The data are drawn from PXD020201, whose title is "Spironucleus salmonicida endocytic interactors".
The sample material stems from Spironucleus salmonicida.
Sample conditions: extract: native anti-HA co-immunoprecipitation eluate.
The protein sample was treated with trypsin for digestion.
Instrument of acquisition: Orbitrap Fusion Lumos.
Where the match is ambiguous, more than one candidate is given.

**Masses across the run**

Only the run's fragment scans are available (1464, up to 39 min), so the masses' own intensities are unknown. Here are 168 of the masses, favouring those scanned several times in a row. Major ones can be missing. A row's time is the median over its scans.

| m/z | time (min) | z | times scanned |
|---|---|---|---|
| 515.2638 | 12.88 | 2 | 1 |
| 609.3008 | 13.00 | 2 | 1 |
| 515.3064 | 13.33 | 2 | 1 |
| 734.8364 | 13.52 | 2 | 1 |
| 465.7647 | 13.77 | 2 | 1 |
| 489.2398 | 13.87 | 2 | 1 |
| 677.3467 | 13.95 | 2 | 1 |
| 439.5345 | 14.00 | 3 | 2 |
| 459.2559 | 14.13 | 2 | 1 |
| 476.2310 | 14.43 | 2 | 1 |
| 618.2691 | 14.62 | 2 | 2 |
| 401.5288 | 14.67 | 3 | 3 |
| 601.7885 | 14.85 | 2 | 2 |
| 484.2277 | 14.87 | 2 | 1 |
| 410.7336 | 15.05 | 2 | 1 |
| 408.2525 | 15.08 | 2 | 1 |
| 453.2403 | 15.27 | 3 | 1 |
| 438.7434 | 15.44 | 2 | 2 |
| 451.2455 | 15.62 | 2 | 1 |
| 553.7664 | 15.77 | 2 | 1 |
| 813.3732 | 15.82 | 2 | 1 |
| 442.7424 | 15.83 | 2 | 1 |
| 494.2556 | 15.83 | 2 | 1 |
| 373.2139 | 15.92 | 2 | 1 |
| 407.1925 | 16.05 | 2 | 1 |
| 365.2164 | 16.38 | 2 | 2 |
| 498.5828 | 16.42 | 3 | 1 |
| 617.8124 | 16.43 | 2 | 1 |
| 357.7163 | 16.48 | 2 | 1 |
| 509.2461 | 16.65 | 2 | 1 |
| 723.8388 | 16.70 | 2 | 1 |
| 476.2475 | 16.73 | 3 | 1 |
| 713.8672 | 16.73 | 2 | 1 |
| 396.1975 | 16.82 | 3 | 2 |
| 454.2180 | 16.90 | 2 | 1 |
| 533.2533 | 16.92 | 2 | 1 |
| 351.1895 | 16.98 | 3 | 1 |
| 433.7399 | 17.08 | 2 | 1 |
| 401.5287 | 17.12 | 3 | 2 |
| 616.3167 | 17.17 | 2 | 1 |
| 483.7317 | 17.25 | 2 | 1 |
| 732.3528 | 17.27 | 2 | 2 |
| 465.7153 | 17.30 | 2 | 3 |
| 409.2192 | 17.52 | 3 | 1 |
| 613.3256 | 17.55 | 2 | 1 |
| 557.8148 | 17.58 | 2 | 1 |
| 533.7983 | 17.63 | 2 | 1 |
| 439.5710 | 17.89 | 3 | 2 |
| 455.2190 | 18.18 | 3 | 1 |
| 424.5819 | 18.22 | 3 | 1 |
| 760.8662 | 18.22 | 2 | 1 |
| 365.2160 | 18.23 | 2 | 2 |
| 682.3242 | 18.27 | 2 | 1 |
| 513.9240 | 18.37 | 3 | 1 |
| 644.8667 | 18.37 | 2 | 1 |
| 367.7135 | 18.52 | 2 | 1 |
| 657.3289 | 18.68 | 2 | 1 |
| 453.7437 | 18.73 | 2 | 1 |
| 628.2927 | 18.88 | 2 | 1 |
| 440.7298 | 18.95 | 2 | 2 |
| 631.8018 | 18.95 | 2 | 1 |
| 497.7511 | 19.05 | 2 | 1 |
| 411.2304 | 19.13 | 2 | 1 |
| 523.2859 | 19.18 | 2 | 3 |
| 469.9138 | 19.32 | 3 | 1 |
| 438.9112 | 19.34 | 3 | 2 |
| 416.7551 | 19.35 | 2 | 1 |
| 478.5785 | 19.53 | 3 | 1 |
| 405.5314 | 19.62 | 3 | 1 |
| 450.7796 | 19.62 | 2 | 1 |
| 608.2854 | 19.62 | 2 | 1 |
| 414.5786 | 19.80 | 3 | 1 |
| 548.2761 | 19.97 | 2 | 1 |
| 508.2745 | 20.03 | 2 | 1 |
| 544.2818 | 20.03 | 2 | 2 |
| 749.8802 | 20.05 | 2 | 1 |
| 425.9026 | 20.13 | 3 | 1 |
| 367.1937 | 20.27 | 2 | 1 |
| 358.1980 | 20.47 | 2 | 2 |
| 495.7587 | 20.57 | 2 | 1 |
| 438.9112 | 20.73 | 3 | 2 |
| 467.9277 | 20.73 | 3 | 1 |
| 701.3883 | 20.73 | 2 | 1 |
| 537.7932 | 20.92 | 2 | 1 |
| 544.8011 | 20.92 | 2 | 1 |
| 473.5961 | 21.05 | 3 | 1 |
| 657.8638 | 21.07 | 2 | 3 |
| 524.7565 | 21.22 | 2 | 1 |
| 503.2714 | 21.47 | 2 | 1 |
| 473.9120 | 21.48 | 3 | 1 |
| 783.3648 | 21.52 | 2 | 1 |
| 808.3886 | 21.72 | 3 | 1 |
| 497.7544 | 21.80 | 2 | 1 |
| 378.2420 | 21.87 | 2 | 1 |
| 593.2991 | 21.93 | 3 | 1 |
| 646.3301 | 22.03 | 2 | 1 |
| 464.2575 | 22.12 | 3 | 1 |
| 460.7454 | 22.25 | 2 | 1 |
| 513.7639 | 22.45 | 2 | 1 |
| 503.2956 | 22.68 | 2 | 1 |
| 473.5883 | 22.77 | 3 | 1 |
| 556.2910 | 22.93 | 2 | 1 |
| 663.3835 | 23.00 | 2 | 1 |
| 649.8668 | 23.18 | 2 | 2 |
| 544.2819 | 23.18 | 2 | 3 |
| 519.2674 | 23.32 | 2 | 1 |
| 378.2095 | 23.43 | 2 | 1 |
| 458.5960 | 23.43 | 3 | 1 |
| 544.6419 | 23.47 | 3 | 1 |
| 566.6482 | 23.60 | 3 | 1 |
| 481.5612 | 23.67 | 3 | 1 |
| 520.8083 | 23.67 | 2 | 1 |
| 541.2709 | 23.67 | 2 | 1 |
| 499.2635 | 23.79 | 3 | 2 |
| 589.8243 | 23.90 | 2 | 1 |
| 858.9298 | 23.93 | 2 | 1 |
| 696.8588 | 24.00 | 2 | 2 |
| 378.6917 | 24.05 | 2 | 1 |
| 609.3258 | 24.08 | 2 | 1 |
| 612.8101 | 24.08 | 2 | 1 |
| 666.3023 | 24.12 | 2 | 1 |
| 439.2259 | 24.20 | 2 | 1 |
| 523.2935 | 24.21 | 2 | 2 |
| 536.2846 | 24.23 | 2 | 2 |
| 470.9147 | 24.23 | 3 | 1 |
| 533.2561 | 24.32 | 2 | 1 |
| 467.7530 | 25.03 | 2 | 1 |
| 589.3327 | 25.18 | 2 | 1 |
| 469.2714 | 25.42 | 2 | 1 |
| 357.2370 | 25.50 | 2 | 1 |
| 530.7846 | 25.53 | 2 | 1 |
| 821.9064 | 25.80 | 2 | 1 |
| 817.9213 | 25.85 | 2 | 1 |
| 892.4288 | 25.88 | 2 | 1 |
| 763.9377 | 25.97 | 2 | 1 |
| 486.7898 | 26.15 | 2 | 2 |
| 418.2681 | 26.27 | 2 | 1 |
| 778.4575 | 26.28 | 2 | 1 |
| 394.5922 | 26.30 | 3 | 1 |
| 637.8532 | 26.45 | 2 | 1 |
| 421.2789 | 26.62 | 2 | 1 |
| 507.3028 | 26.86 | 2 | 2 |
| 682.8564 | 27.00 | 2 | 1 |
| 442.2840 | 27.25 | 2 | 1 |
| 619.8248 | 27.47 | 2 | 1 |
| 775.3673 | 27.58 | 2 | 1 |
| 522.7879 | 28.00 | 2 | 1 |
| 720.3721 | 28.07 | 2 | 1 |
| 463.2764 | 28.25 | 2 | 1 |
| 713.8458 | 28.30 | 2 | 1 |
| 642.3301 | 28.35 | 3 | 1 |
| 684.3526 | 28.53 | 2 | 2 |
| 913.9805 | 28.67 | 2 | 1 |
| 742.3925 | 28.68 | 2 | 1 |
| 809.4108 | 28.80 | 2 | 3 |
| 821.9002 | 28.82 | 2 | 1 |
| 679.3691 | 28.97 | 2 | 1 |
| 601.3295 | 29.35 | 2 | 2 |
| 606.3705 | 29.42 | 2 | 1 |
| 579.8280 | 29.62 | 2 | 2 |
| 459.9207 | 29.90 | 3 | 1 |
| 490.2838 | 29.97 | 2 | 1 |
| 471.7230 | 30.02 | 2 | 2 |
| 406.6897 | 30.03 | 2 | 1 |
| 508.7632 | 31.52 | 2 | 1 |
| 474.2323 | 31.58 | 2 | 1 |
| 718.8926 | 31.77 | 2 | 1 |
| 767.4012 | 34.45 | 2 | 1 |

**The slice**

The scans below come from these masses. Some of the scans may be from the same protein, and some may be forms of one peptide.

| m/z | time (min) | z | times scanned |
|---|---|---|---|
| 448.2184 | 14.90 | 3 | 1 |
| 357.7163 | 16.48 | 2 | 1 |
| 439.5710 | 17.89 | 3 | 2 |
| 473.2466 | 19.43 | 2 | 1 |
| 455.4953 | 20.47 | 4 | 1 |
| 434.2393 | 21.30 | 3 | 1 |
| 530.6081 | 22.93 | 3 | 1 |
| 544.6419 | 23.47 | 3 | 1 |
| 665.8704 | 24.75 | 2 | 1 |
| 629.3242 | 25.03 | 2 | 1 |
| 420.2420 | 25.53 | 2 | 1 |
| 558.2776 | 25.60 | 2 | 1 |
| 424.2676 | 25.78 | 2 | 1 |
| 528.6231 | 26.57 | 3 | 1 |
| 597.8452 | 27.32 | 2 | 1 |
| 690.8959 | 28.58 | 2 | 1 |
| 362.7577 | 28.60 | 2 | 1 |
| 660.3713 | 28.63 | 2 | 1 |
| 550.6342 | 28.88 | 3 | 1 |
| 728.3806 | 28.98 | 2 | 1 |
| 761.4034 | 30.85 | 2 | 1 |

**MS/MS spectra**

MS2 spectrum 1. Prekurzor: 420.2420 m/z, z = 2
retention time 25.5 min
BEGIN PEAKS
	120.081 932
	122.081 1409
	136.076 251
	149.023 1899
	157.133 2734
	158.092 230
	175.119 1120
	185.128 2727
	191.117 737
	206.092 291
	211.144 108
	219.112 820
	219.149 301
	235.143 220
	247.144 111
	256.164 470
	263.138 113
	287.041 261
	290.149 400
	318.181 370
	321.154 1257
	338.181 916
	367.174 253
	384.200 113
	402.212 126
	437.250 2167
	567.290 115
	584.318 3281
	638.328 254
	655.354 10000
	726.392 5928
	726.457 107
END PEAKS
Fragment annotation:
175.119 → y1
338.181 → y2
437.250 → y3
584.318 → y4
655.354 → y5
726.392 → y6
185.128 → b2
256.164 → b3
158.092 → y1-17
321.154 → y2-17
567.290 → y4-17
638.328 → y5-17
157.133 → a2
191.117 → int. AF-28
219.112 → int. AF
219.149 → int. FV-28
235.143 → int. VY-28
247.144 → int. FV
263.138 → int. VY
290.149 → int. AAF
318.181 → int. AFV
120.081 → immonium F
136.076 → immonium Y
Putative peptide: LAAFVYR 0.99
Source protein: F-box/LRR-repeat protein 15/At3g58940/PEG3-like LRR domain-containing protein (SS50377_10993, V6LWE1)

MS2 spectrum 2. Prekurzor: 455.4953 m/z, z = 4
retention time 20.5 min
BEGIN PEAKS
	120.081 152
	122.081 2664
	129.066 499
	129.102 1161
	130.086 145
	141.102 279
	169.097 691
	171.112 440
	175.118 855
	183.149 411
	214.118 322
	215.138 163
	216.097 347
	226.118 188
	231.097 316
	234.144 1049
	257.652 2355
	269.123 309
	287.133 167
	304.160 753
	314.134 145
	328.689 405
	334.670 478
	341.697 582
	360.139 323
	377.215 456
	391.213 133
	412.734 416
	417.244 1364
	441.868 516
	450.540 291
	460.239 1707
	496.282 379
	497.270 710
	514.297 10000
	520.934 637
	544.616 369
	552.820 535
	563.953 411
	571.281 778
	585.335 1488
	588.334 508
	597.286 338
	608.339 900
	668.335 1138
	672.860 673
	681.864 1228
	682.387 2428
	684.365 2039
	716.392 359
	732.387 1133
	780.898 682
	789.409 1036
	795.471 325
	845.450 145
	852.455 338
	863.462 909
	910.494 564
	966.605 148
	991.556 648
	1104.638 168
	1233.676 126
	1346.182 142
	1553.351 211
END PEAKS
Fragment annotation:
234.144 → y2
460.239 → y4
588.334 → y5
716.392 → y6
863.462 → y7
991.556 → y8
496.282 → y8(2+)
1104.638 → y9
552.820 → y9(2+)
1233.676 → y10
681.864 → y11(2+)
732.387 → y12(2+)
789.409 → y13(2+)
171.112 → b2
129.102 → y1-18
130.086 → y1-17
845.450 → y7-18
608.339 → y10-18(2+)
672.860 → y11-18(2+)
780.898 → y13-17(2+)
269.123 → int. ANT-18
287.133 → int. ANT
314.134 → int. PES
360.139 → int. TEE
120.081 → immonium F
Putative peptide: LGANTEEIKFQKPESK 0.99
Source protein: S1 RNA binding domain-containing protein (SS50377_10448, V6LYB8)

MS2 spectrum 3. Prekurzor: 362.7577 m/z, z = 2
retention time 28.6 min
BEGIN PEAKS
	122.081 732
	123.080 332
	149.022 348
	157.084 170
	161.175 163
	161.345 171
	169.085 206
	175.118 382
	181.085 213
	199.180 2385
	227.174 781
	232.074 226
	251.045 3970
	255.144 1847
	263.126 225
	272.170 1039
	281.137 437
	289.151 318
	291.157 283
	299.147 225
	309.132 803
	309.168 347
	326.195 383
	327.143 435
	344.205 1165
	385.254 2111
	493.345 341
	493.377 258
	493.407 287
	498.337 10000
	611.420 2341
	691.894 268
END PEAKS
Fragment annotation: no ion series assigned
Putative peptide: no peptide assigned

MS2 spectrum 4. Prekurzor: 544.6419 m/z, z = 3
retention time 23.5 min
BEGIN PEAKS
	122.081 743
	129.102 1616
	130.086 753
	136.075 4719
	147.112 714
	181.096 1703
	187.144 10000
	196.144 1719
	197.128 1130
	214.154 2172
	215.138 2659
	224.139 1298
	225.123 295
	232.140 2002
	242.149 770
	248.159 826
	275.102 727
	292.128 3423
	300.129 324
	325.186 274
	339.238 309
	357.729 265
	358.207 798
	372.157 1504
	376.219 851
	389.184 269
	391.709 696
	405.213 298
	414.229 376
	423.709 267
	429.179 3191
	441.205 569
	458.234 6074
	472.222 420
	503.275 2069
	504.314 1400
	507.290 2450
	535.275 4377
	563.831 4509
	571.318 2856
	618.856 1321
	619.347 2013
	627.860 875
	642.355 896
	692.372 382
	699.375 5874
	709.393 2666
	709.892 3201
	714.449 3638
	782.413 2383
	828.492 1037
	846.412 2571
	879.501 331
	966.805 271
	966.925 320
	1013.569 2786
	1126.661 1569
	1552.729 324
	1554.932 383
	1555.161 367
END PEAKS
Fragment annotation:
147.112 → y1
248.159 → y2
376.219 → y3
504.314 → y4
714.449 → y6
357.729 → y6(2+)
828.492 → y7
1013.569 → y9
507.290 → y9(2+)
1126.661 → y10
563.831 → y10(2+)
627.860 → y11(2+)
709.393 → y12(2+)
215.138 → b2
619.347 → b5
129.102 → y1-18
130.086 → y1-17
358.207 → y3-18
618.856 → y11-18(2+)
197.128 → b2-18
187.144 → a2
214.154 → int. QI-28
242.149 → int. QI
292.128 → int. YQ
300.129 → int. GQN
325.186 → int. NPI
339.238 → int. PIK
405.213 → int. LYQ
136.075 → immonium Y
709.892 → y12(2+) M+1
Putative peptide: TLYQIGQNPIKQTK 0.99
Source protein: Uncharacterized protein (SS50377_14817, V6LNE7)

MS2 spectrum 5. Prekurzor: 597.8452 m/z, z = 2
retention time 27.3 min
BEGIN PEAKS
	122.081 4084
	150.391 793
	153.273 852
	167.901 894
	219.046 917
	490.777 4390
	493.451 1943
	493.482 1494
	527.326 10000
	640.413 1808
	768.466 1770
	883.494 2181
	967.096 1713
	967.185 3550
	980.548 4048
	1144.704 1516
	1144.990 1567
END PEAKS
Fragment annotation:
527.326 → y5
640.413 → y6
768.466 → y7
883.494 → y8
980.548 → y9
490.777 → y9(2+)
Putative peptide: ITPDQLPALAR 0.99
Source protein: a variant or close relative of F-box/LRR-repeat protein 15/At3g58940/PEG3-like LRR domain-containing protein (SS50377_10993, V6LWE1)

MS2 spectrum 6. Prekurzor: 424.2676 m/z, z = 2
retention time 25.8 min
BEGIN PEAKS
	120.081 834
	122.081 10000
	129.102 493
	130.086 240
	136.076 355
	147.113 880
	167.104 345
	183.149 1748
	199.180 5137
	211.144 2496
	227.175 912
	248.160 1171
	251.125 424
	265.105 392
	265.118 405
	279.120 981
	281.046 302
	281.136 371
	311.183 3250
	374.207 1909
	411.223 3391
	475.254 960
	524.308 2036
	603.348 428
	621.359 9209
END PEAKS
Fragment annotation:
147.113 → y1
248.160 → y2
411.223 → y3
524.308 → y4
621.359 → y5
311.183 → y5(2+)
227.175 → b2
129.102 → y1-18
130.086 → y1-17
603.348 → y5-18
199.180 → a2
183.149 → int. LP-28
211.144 → int. LP
265.118 → int. YT
374.207 → int. PLY
475.254 → int. PLYT
136.076 → immonium Y
Putative peptide: ILPLYTK 0.95
Source protein: S1 RNA binding domain-containing protein (SS50377_10448, V6LYB8)

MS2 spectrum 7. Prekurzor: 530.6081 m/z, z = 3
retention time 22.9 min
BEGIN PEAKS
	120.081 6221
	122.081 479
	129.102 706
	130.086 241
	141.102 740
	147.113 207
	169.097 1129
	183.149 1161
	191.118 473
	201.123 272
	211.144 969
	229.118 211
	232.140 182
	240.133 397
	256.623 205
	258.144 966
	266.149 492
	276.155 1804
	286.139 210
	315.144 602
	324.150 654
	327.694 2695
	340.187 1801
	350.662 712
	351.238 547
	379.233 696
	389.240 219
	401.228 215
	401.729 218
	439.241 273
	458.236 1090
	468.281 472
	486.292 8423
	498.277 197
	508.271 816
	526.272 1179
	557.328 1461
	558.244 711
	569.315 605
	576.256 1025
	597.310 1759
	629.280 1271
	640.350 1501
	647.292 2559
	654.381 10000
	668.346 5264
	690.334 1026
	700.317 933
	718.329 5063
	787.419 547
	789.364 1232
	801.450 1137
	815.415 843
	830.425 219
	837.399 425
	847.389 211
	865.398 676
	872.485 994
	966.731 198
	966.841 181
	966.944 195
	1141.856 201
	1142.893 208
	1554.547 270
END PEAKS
Fragment annotation:
147.113 → y1
276.155 → y2
486.292 → y4
872.485 → y7
718.329 → b6
847.389 → b7
129.102 → y1-18
130.086 → y1-17
258.144 → y2-18
468.281 → y4-18
700.317 → b6-18
340.187 → int. LPE
120.081 → immonium F
Putative peptide: NLFIDDEEKLPEK 0.75; or NLFIDDEEKPLEK 0.10
Source protein: Uncharacterized protein (SS50377_14407, V6LMB4), if the peptide is right

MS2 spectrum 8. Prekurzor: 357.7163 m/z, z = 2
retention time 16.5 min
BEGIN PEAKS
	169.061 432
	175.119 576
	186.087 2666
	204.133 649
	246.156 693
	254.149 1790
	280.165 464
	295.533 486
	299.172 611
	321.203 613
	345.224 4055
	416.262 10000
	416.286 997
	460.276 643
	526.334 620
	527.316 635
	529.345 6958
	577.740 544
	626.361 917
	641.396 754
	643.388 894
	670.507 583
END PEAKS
Fragment annotation:
175.119 → y1
246.156 → y2
345.224 → y3
416.262 → y4
529.345 → y5
643.388 → y6
186.087 → b2
299.172 → b3
626.361 → y6-17
169.061 → b2-17
Putative peptide: ANIAVAR 0.99
Source protein: T-complex protein 1 subunit epsilon (SS50377_13573, V6LQG7)

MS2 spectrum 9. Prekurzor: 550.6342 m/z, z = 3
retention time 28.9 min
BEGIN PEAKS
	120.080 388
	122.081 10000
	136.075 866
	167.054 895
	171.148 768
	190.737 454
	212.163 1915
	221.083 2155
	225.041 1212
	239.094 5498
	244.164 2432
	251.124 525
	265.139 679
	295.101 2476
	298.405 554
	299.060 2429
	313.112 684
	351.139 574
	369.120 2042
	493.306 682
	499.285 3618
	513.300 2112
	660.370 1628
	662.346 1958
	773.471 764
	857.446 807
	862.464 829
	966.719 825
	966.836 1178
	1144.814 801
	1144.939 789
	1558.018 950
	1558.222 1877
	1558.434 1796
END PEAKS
Fragment annotation:
244.164 → y2
499.285 → y5
662.346 → y6
862.464 → y8
513.300 → b5
660.370 → b6
857.446 → b8-18
120.080 → immonium F
136.075 → immonium Y
Putative peptide: KAAELFQSLYPSAPK 0.90
Source protein: L-serine dehydratase (SS50377_13052, V6M151)

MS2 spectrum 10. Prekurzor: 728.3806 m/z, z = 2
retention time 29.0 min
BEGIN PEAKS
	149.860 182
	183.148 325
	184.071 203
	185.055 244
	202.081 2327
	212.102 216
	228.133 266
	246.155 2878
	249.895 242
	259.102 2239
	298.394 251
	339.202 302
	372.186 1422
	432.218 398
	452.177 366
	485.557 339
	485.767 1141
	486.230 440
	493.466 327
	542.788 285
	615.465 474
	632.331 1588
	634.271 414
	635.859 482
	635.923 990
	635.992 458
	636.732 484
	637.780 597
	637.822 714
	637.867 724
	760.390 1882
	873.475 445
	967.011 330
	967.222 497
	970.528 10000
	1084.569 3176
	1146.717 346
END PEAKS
Fragment annotation:
246.155 → y2
432.218 → y4
632.331 → y6
760.390 → y7
873.475 → y8
970.528 → y9
485.767 → y9(2+)
1084.569 → y10
542.788 → y10(2+)
202.081 → b2
259.102 → b3
372.186 → b4
486.230 → b5
184.071 → b2-18
185.055 → b2-17
212.102 → int. NP
228.133 → int. LN
339.202 → int. PIQ
Putative peptide: NSGLNPIQSLADAR 0.99
Source protein: T-complex protein 1 subunit epsilon (SS50377_13573, V6LQG7)

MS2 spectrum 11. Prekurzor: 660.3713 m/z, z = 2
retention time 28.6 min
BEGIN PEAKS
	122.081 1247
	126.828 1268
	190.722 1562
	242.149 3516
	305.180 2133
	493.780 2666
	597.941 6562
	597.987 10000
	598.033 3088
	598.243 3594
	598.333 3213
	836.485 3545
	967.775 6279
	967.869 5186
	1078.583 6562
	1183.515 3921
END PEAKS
Fragment annotation:
305.180 → y3
836.485 → y8
1078.583 → y10
242.149 → b2
Putative peptide: IQNQFTGILTGK 0.90
Source protein: Glutamate dehydrogenase (SS50377_18177, V6LDJ0)

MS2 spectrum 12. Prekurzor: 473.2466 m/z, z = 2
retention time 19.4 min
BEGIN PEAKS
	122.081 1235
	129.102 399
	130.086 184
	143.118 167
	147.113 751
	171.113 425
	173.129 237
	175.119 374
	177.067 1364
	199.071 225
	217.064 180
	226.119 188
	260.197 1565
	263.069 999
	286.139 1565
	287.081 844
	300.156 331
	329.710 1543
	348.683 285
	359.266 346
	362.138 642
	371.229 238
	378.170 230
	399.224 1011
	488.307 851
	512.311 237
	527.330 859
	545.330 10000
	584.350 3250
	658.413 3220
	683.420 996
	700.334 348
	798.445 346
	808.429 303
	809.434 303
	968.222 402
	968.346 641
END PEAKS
Fragment annotation:
175.119 → y1
527.330 → y5
584.350 → y6
683.420 → y7
798.445 → y8
263.069 → b2
362.138 → b3
700.334 → b7
199.071 → b2-64
226.119 → int. GPA
Putative peptide: M[Oxidation]DVGPALAR 0.99
Source protein: F-box/LRR-repeat protein 15/At3g58940/PEG3-like LRR domain-containing protein (SS50377_10993, V6LWE1)

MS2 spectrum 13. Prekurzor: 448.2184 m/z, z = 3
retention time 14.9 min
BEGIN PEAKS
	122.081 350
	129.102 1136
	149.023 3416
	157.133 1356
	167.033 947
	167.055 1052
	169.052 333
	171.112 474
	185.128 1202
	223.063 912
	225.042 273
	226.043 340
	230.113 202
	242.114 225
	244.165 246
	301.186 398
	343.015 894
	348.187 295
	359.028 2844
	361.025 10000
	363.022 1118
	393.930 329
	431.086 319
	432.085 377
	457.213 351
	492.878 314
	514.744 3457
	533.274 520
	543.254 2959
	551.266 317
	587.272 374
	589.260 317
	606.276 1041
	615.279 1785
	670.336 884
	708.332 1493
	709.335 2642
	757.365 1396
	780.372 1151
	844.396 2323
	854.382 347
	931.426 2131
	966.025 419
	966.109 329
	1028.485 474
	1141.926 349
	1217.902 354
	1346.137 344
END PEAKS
Fragment annotation:
244.165 → y2
301.186 → y3
533.274 → y5
670.336 → y6
757.365 → y7
844.396 → y8
931.426 → y9
1028.485 → y10
514.744 → y10(2+)
543.254 → y11(2+)
615.279 → y13(2+)
171.112 → b2
129.102 → y1-18
457.213 → y9-18(2+)
606.276 → y13-18(2+)
242.114 → int. SGP
Putative peptide: IGSGPSSSHTMGPK 0.99
Source protein: L-serine dehydratase (SS50377_13052, V6M151)

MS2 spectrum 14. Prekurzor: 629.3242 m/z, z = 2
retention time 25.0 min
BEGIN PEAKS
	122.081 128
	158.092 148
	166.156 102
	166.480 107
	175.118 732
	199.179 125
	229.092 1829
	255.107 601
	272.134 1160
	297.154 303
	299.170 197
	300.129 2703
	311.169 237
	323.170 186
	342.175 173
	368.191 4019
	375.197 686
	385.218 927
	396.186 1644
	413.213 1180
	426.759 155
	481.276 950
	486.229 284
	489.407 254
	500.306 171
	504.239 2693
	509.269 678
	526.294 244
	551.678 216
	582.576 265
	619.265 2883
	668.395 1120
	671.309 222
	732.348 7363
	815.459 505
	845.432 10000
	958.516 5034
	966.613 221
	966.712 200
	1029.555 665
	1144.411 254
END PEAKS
Fragment annotation:
175.118 → y1
375.197 → y3
504.239 → y4
619.265 → y5
732.348 → y6
845.432 → y7
958.516 → y8
1029.555 → y9
229.092 → b3
300.129 → b4
413.213 → b5
526.294 → b6
158.092 → y1-17
486.229 → y4-18
396.186 → b5-17
509.269 → b6-17
272.134 → a4
385.218 → a5
299.170 → int. NAL
Putative peptide: GGNALILDEAER 0.99
Source protein: T-complex protein 1 subunit epsilon (SS50377_13573, V6LQG7)

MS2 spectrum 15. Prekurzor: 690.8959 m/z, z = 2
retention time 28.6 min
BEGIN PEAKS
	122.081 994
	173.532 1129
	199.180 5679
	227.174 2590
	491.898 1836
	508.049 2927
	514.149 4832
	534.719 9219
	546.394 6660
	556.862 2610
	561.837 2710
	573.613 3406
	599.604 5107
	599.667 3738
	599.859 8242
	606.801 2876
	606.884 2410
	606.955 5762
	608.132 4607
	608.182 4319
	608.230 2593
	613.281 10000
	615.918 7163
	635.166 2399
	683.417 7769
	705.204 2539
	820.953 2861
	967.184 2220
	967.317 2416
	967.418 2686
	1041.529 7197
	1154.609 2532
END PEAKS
Fragment annotation:
683.417 → y6
1041.529 → y9
1154.609 → y10
227.174 → b2
199.180 → a2
Putative peptide: LLIDDQPAVQLR 0.70
Source protein: Uncharacterized protein (SS50377_14587, V6LLH6), if the peptide is right

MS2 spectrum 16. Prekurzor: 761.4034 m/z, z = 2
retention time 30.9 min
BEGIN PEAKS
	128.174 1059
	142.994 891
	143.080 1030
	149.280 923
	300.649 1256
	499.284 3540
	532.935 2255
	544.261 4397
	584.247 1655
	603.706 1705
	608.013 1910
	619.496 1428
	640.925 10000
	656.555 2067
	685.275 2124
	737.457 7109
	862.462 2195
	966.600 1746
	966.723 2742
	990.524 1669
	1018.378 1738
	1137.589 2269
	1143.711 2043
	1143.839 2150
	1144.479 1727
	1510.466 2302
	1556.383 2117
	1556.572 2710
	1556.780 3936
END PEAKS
Fragment annotation:
499.284 → y5
862.462 → y8
990.524 → y9
1137.589 → y10
143.080 → b2
Putative peptide: AAELFQSLYPSAPK 0.90
Source protein: L-serine dehydratase (SS50377_13052, V6M151)

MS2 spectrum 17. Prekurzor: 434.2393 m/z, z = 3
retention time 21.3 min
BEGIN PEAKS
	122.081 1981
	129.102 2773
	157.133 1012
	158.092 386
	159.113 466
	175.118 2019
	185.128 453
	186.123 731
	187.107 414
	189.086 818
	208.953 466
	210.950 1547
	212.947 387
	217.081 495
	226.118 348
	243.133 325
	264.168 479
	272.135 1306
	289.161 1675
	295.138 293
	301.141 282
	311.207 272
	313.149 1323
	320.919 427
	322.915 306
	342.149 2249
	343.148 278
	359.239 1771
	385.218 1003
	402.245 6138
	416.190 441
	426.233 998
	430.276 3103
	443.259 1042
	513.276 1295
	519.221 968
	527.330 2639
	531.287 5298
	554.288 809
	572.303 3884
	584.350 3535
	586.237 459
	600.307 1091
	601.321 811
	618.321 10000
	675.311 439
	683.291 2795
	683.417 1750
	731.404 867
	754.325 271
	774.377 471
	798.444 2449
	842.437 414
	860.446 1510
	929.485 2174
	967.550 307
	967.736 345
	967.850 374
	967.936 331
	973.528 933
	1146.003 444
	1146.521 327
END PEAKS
Against scan 12, this peptide measures about 355.22 Da heavier. Shared peaks include that scan's y1, y5, y6, y7 and y8.
Fragment annotation:
175.118 → y1
359.239 → y3
430.276 → y4
527.330 → y5
264.168 → y5(2+)
584.350 → y6
683.417 → y7
798.444 → y8
929.485 → y9
601.321 → y12(2+)
187.107 → b2
774.377 → b8
158.092 → y1-17
226.118 → b3-18
243.133 → b5-18(2+)
159.113 → a2
Putative peptide: VSGKMDVGPALAR 0.99
Source protein: F-box/LRR-repeat protein 15/At3g58940/PEG3-like LRR domain-containing protein (SS50377_10993, V6LWE1)

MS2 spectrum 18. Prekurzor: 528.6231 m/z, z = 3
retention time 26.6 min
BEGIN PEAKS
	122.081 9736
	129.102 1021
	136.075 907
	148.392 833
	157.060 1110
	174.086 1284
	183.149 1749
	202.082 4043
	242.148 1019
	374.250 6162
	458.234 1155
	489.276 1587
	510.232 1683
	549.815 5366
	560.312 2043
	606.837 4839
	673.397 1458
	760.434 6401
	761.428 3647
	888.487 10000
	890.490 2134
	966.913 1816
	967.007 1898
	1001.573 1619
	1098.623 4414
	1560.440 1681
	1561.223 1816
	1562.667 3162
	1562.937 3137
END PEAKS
Compared with scan 10, this peptide measures about 128.10 Da heavier. Shared peaks include scan 10's b2. Shifted by that mass: that scan's y2 to 374.250 (y3 here), y4 to 560.312 (y5 here), y6 to 760.434 (y7 here), y7 to 888.487 (y8 here), y8 to 1001.573 (y9 here).
Fragment annotation:
374.250 → y3
489.276 → y4
560.312 → y5
673.397 → y6
760.434 → y7
888.487 → y8
1001.573 → y9
1098.623 → y10
549.815 → y10(2+)
606.837 → y11(2+)
202.082 → b2
129.102 → y1-18
174.086 → a2
242.148 → int. IQ
Putative peptide: NSGLNPIQSLADARK 0.99
Source protein: T-complex protein 1 subunit epsilon (SS50377_13573, V6LQG7)

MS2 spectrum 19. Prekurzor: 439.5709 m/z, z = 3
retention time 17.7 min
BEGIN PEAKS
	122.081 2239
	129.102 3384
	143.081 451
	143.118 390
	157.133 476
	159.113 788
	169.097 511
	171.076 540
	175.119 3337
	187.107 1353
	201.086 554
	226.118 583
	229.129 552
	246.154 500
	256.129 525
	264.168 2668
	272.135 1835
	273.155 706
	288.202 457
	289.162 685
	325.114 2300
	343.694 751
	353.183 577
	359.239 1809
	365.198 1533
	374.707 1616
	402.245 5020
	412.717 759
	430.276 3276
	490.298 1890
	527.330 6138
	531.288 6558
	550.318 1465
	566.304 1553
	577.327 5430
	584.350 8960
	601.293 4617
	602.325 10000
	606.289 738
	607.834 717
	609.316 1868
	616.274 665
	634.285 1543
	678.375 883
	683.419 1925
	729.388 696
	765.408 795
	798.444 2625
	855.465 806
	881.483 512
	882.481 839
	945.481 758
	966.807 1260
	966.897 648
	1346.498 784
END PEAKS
Relative to scan 17, the neutral mass is about 15.99 Da heavier. Recurring here: that scan's y1, y3, y4, y5, y5(2+), y6, y7 and y8. Moved by the same mass, divided by the ion's charge: scan 17's y9 to 945.481, y12(2+) to 609.316.
Fragment annotation:
175.119 → y1
246.154 → y2
359.239 → y3
430.276 → y4
527.330 → y5
264.168 → y5(2+)
584.350 → y6
683.419 → y7
798.444 → y8
945.481 → y9
609.316 → y12(2+)
187.107 → b2
634.285 → b6
229.129 → y2-17
881.483 → y9-64
169.097 → b2-18
226.118 → b3-18
616.274 → b6-18
159.113 → a2
606.289 → a6
273.155 → int. SGK
Putative peptide: VSGKM[Oxidation]DVGPALAR 0.99
Source protein: F-box/LRR-repeat protein 15/At3g58940/PEG3-like LRR domain-containing protein (SS50377_10993, V6LWE1)

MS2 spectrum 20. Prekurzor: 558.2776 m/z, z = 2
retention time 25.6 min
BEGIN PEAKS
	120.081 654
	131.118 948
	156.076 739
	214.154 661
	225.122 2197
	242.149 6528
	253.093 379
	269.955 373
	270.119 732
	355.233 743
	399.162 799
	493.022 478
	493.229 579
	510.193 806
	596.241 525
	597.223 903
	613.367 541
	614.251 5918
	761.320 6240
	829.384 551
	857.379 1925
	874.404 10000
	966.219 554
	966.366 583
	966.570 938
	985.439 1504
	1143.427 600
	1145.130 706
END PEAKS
Fragment annotation:
156.076 → y1
270.119 → y2
399.162 → y3
614.251 → y5
761.320 → y6
874.404 → y7
242.149 → b2
355.233 → b3
253.093 → y2-17
510.193 → y4-17
596.241 → y5-18
597.223 → y5-17
857.379 → y7-17
985.439 → y8-17
225.122 → b2-17
214.154 → a2
120.081 → immonium F
Putative peptide: LQLFSQENH 0.99
Source protein: Kinase, STE STE20 (SS50377_14859, V6LM38)

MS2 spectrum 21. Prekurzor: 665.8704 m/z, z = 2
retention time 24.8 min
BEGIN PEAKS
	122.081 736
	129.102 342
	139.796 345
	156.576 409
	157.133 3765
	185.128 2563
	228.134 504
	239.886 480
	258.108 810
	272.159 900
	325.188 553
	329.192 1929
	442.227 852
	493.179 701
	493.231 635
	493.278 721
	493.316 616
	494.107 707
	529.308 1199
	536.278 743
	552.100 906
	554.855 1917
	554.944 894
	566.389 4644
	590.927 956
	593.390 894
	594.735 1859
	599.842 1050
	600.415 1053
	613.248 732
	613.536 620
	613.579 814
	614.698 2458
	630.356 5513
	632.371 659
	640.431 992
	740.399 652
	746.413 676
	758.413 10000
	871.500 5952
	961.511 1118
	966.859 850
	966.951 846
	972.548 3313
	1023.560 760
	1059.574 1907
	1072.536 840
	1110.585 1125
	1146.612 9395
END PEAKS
Fragment annotation:
329.192 → y3
529.308 → y5
630.356 → y6
758.413 → y7
871.500 → y8
972.548 → y9
1146.612 → y11
185.128 → b2
272.159 → b3
1059.574 → b11
740.399 → y7-18
442.227 → b5-18
157.133 → a2
Putative peptide: ALSSTLQTSLGPR 0.99
Source protein: T-complex protein 1 subunit epsilon (SS50377_13573, V6LQG7)

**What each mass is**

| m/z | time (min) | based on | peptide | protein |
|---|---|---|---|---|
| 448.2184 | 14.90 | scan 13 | IGSGPSSSHTMGPK | L-serine dehydratase (V6M151) |
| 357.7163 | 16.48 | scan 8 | ANIAVAR | T-complex protein 1 subunit epsilon (V6LQG7) |
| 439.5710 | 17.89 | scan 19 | VSGKM[Oxidation]DVGPALAR | F-box/LRR-repeat protein 15/At3g58940/PEG3-like LRR domain-containing protein (V6LWE1) |
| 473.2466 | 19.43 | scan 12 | M[Oxidation]DVGPALAR | F-box/LRR-repeat protein 15/At3g58940/PEG3-like LRR domain-containing protein (V6LWE1) |
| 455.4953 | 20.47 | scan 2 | LGANTEEIKFQKPESK | S1 RNA binding domain-containing protein (V6LYB8) |
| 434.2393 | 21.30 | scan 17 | VSGKMDVGPALAR | F-box/LRR-repeat protein 15/At3g58940/PEG3-like LRR domain-containing protein (V6LWE1) |
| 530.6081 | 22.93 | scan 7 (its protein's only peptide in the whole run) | NLFIDDEEKLPEK (uncertain) | Uncharacterized protein (V6LMB4), if the peptide is right (rests on one peptide) |
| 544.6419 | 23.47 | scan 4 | TLYQIGQNPIKQTK | Uncharacterized protein (V6LNE7) |
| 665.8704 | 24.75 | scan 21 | ALSSTLQTSLGPR | T-complex protein 1 subunit epsilon (V6LQG7) |
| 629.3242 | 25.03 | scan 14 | GGNALILDEAER | T-complex protein 1 subunit epsilon (V6LQG7) |
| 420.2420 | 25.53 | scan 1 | LAAFVYR | F-box/LRR-repeat protein 15/At3g58940/PEG3-like LRR domain-containing protein (V6LWE1) |
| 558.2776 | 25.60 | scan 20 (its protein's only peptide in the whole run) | LQLFSQENH | Kinase, STE STE20 (V6LM38) (rests on one peptide) |
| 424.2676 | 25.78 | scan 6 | ILPLYTK | S1 RNA binding domain-containing protein (V6LYB8) |
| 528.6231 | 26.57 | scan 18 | NSGLNPIQSLADARK | T-complex protein 1 subunit epsilon (V6LQG7) |
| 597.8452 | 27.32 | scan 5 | ITPDQLPALAR | a variant or close relative of F-box/LRR-repeat protein 15/At3g58940/PEG3-like LRR domain-containing protein (V6LWE1) |
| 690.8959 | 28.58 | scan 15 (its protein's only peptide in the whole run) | LLIDDQPAVQLR (uncertain) | Uncharacterized protein (V6LLH6), if the peptide is right (rests on one peptide) |
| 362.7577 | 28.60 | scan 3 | unassigned | - |
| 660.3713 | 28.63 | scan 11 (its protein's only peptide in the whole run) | IQNQFTGILTGK | Glutamate dehydrogenase (V6LDJ0) (rests on one peptide) |
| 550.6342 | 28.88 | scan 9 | KAAELFQSLYPSAPK | L-serine dehydratase (V6M151) |
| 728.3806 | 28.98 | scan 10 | NSGLNPIQSLADAR | T-complex protein 1 subunit epsilon (V6LQG7) |
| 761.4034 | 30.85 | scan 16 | AAELFQSLYPSAPK | L-serine dehydratase (V6M151) |

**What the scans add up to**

- Scans 1, 5, 12, 17 and 19: 4 peptides of F-box/LRR-repeat protein 15/At3g58940/PEG3-like LRR domain-containing protein (SS50377_10993, V6LWE1) or of its close relatives.
- Scans 2 and 6: 2 peptides of S1 RNA binding domain-containing protein (SS50377_10448, V6LYB8). These scans cover residues 136-142 and 168-183 of its 525 residues.
- Scans 8, 10, 14, 18 and 21: 5 peptides of T-complex protein 1 subunit epsilon (SS50377_13573, V6LQG7). These scans cover residues 47-66, 395-406 and 469-483 of its 548 residues.
- Scans 9, 13 and 16: 3 peptides of L-serine dehydratase (SS50377_13052, V6M151). These scans cover residues 20-48 of its 512 residues.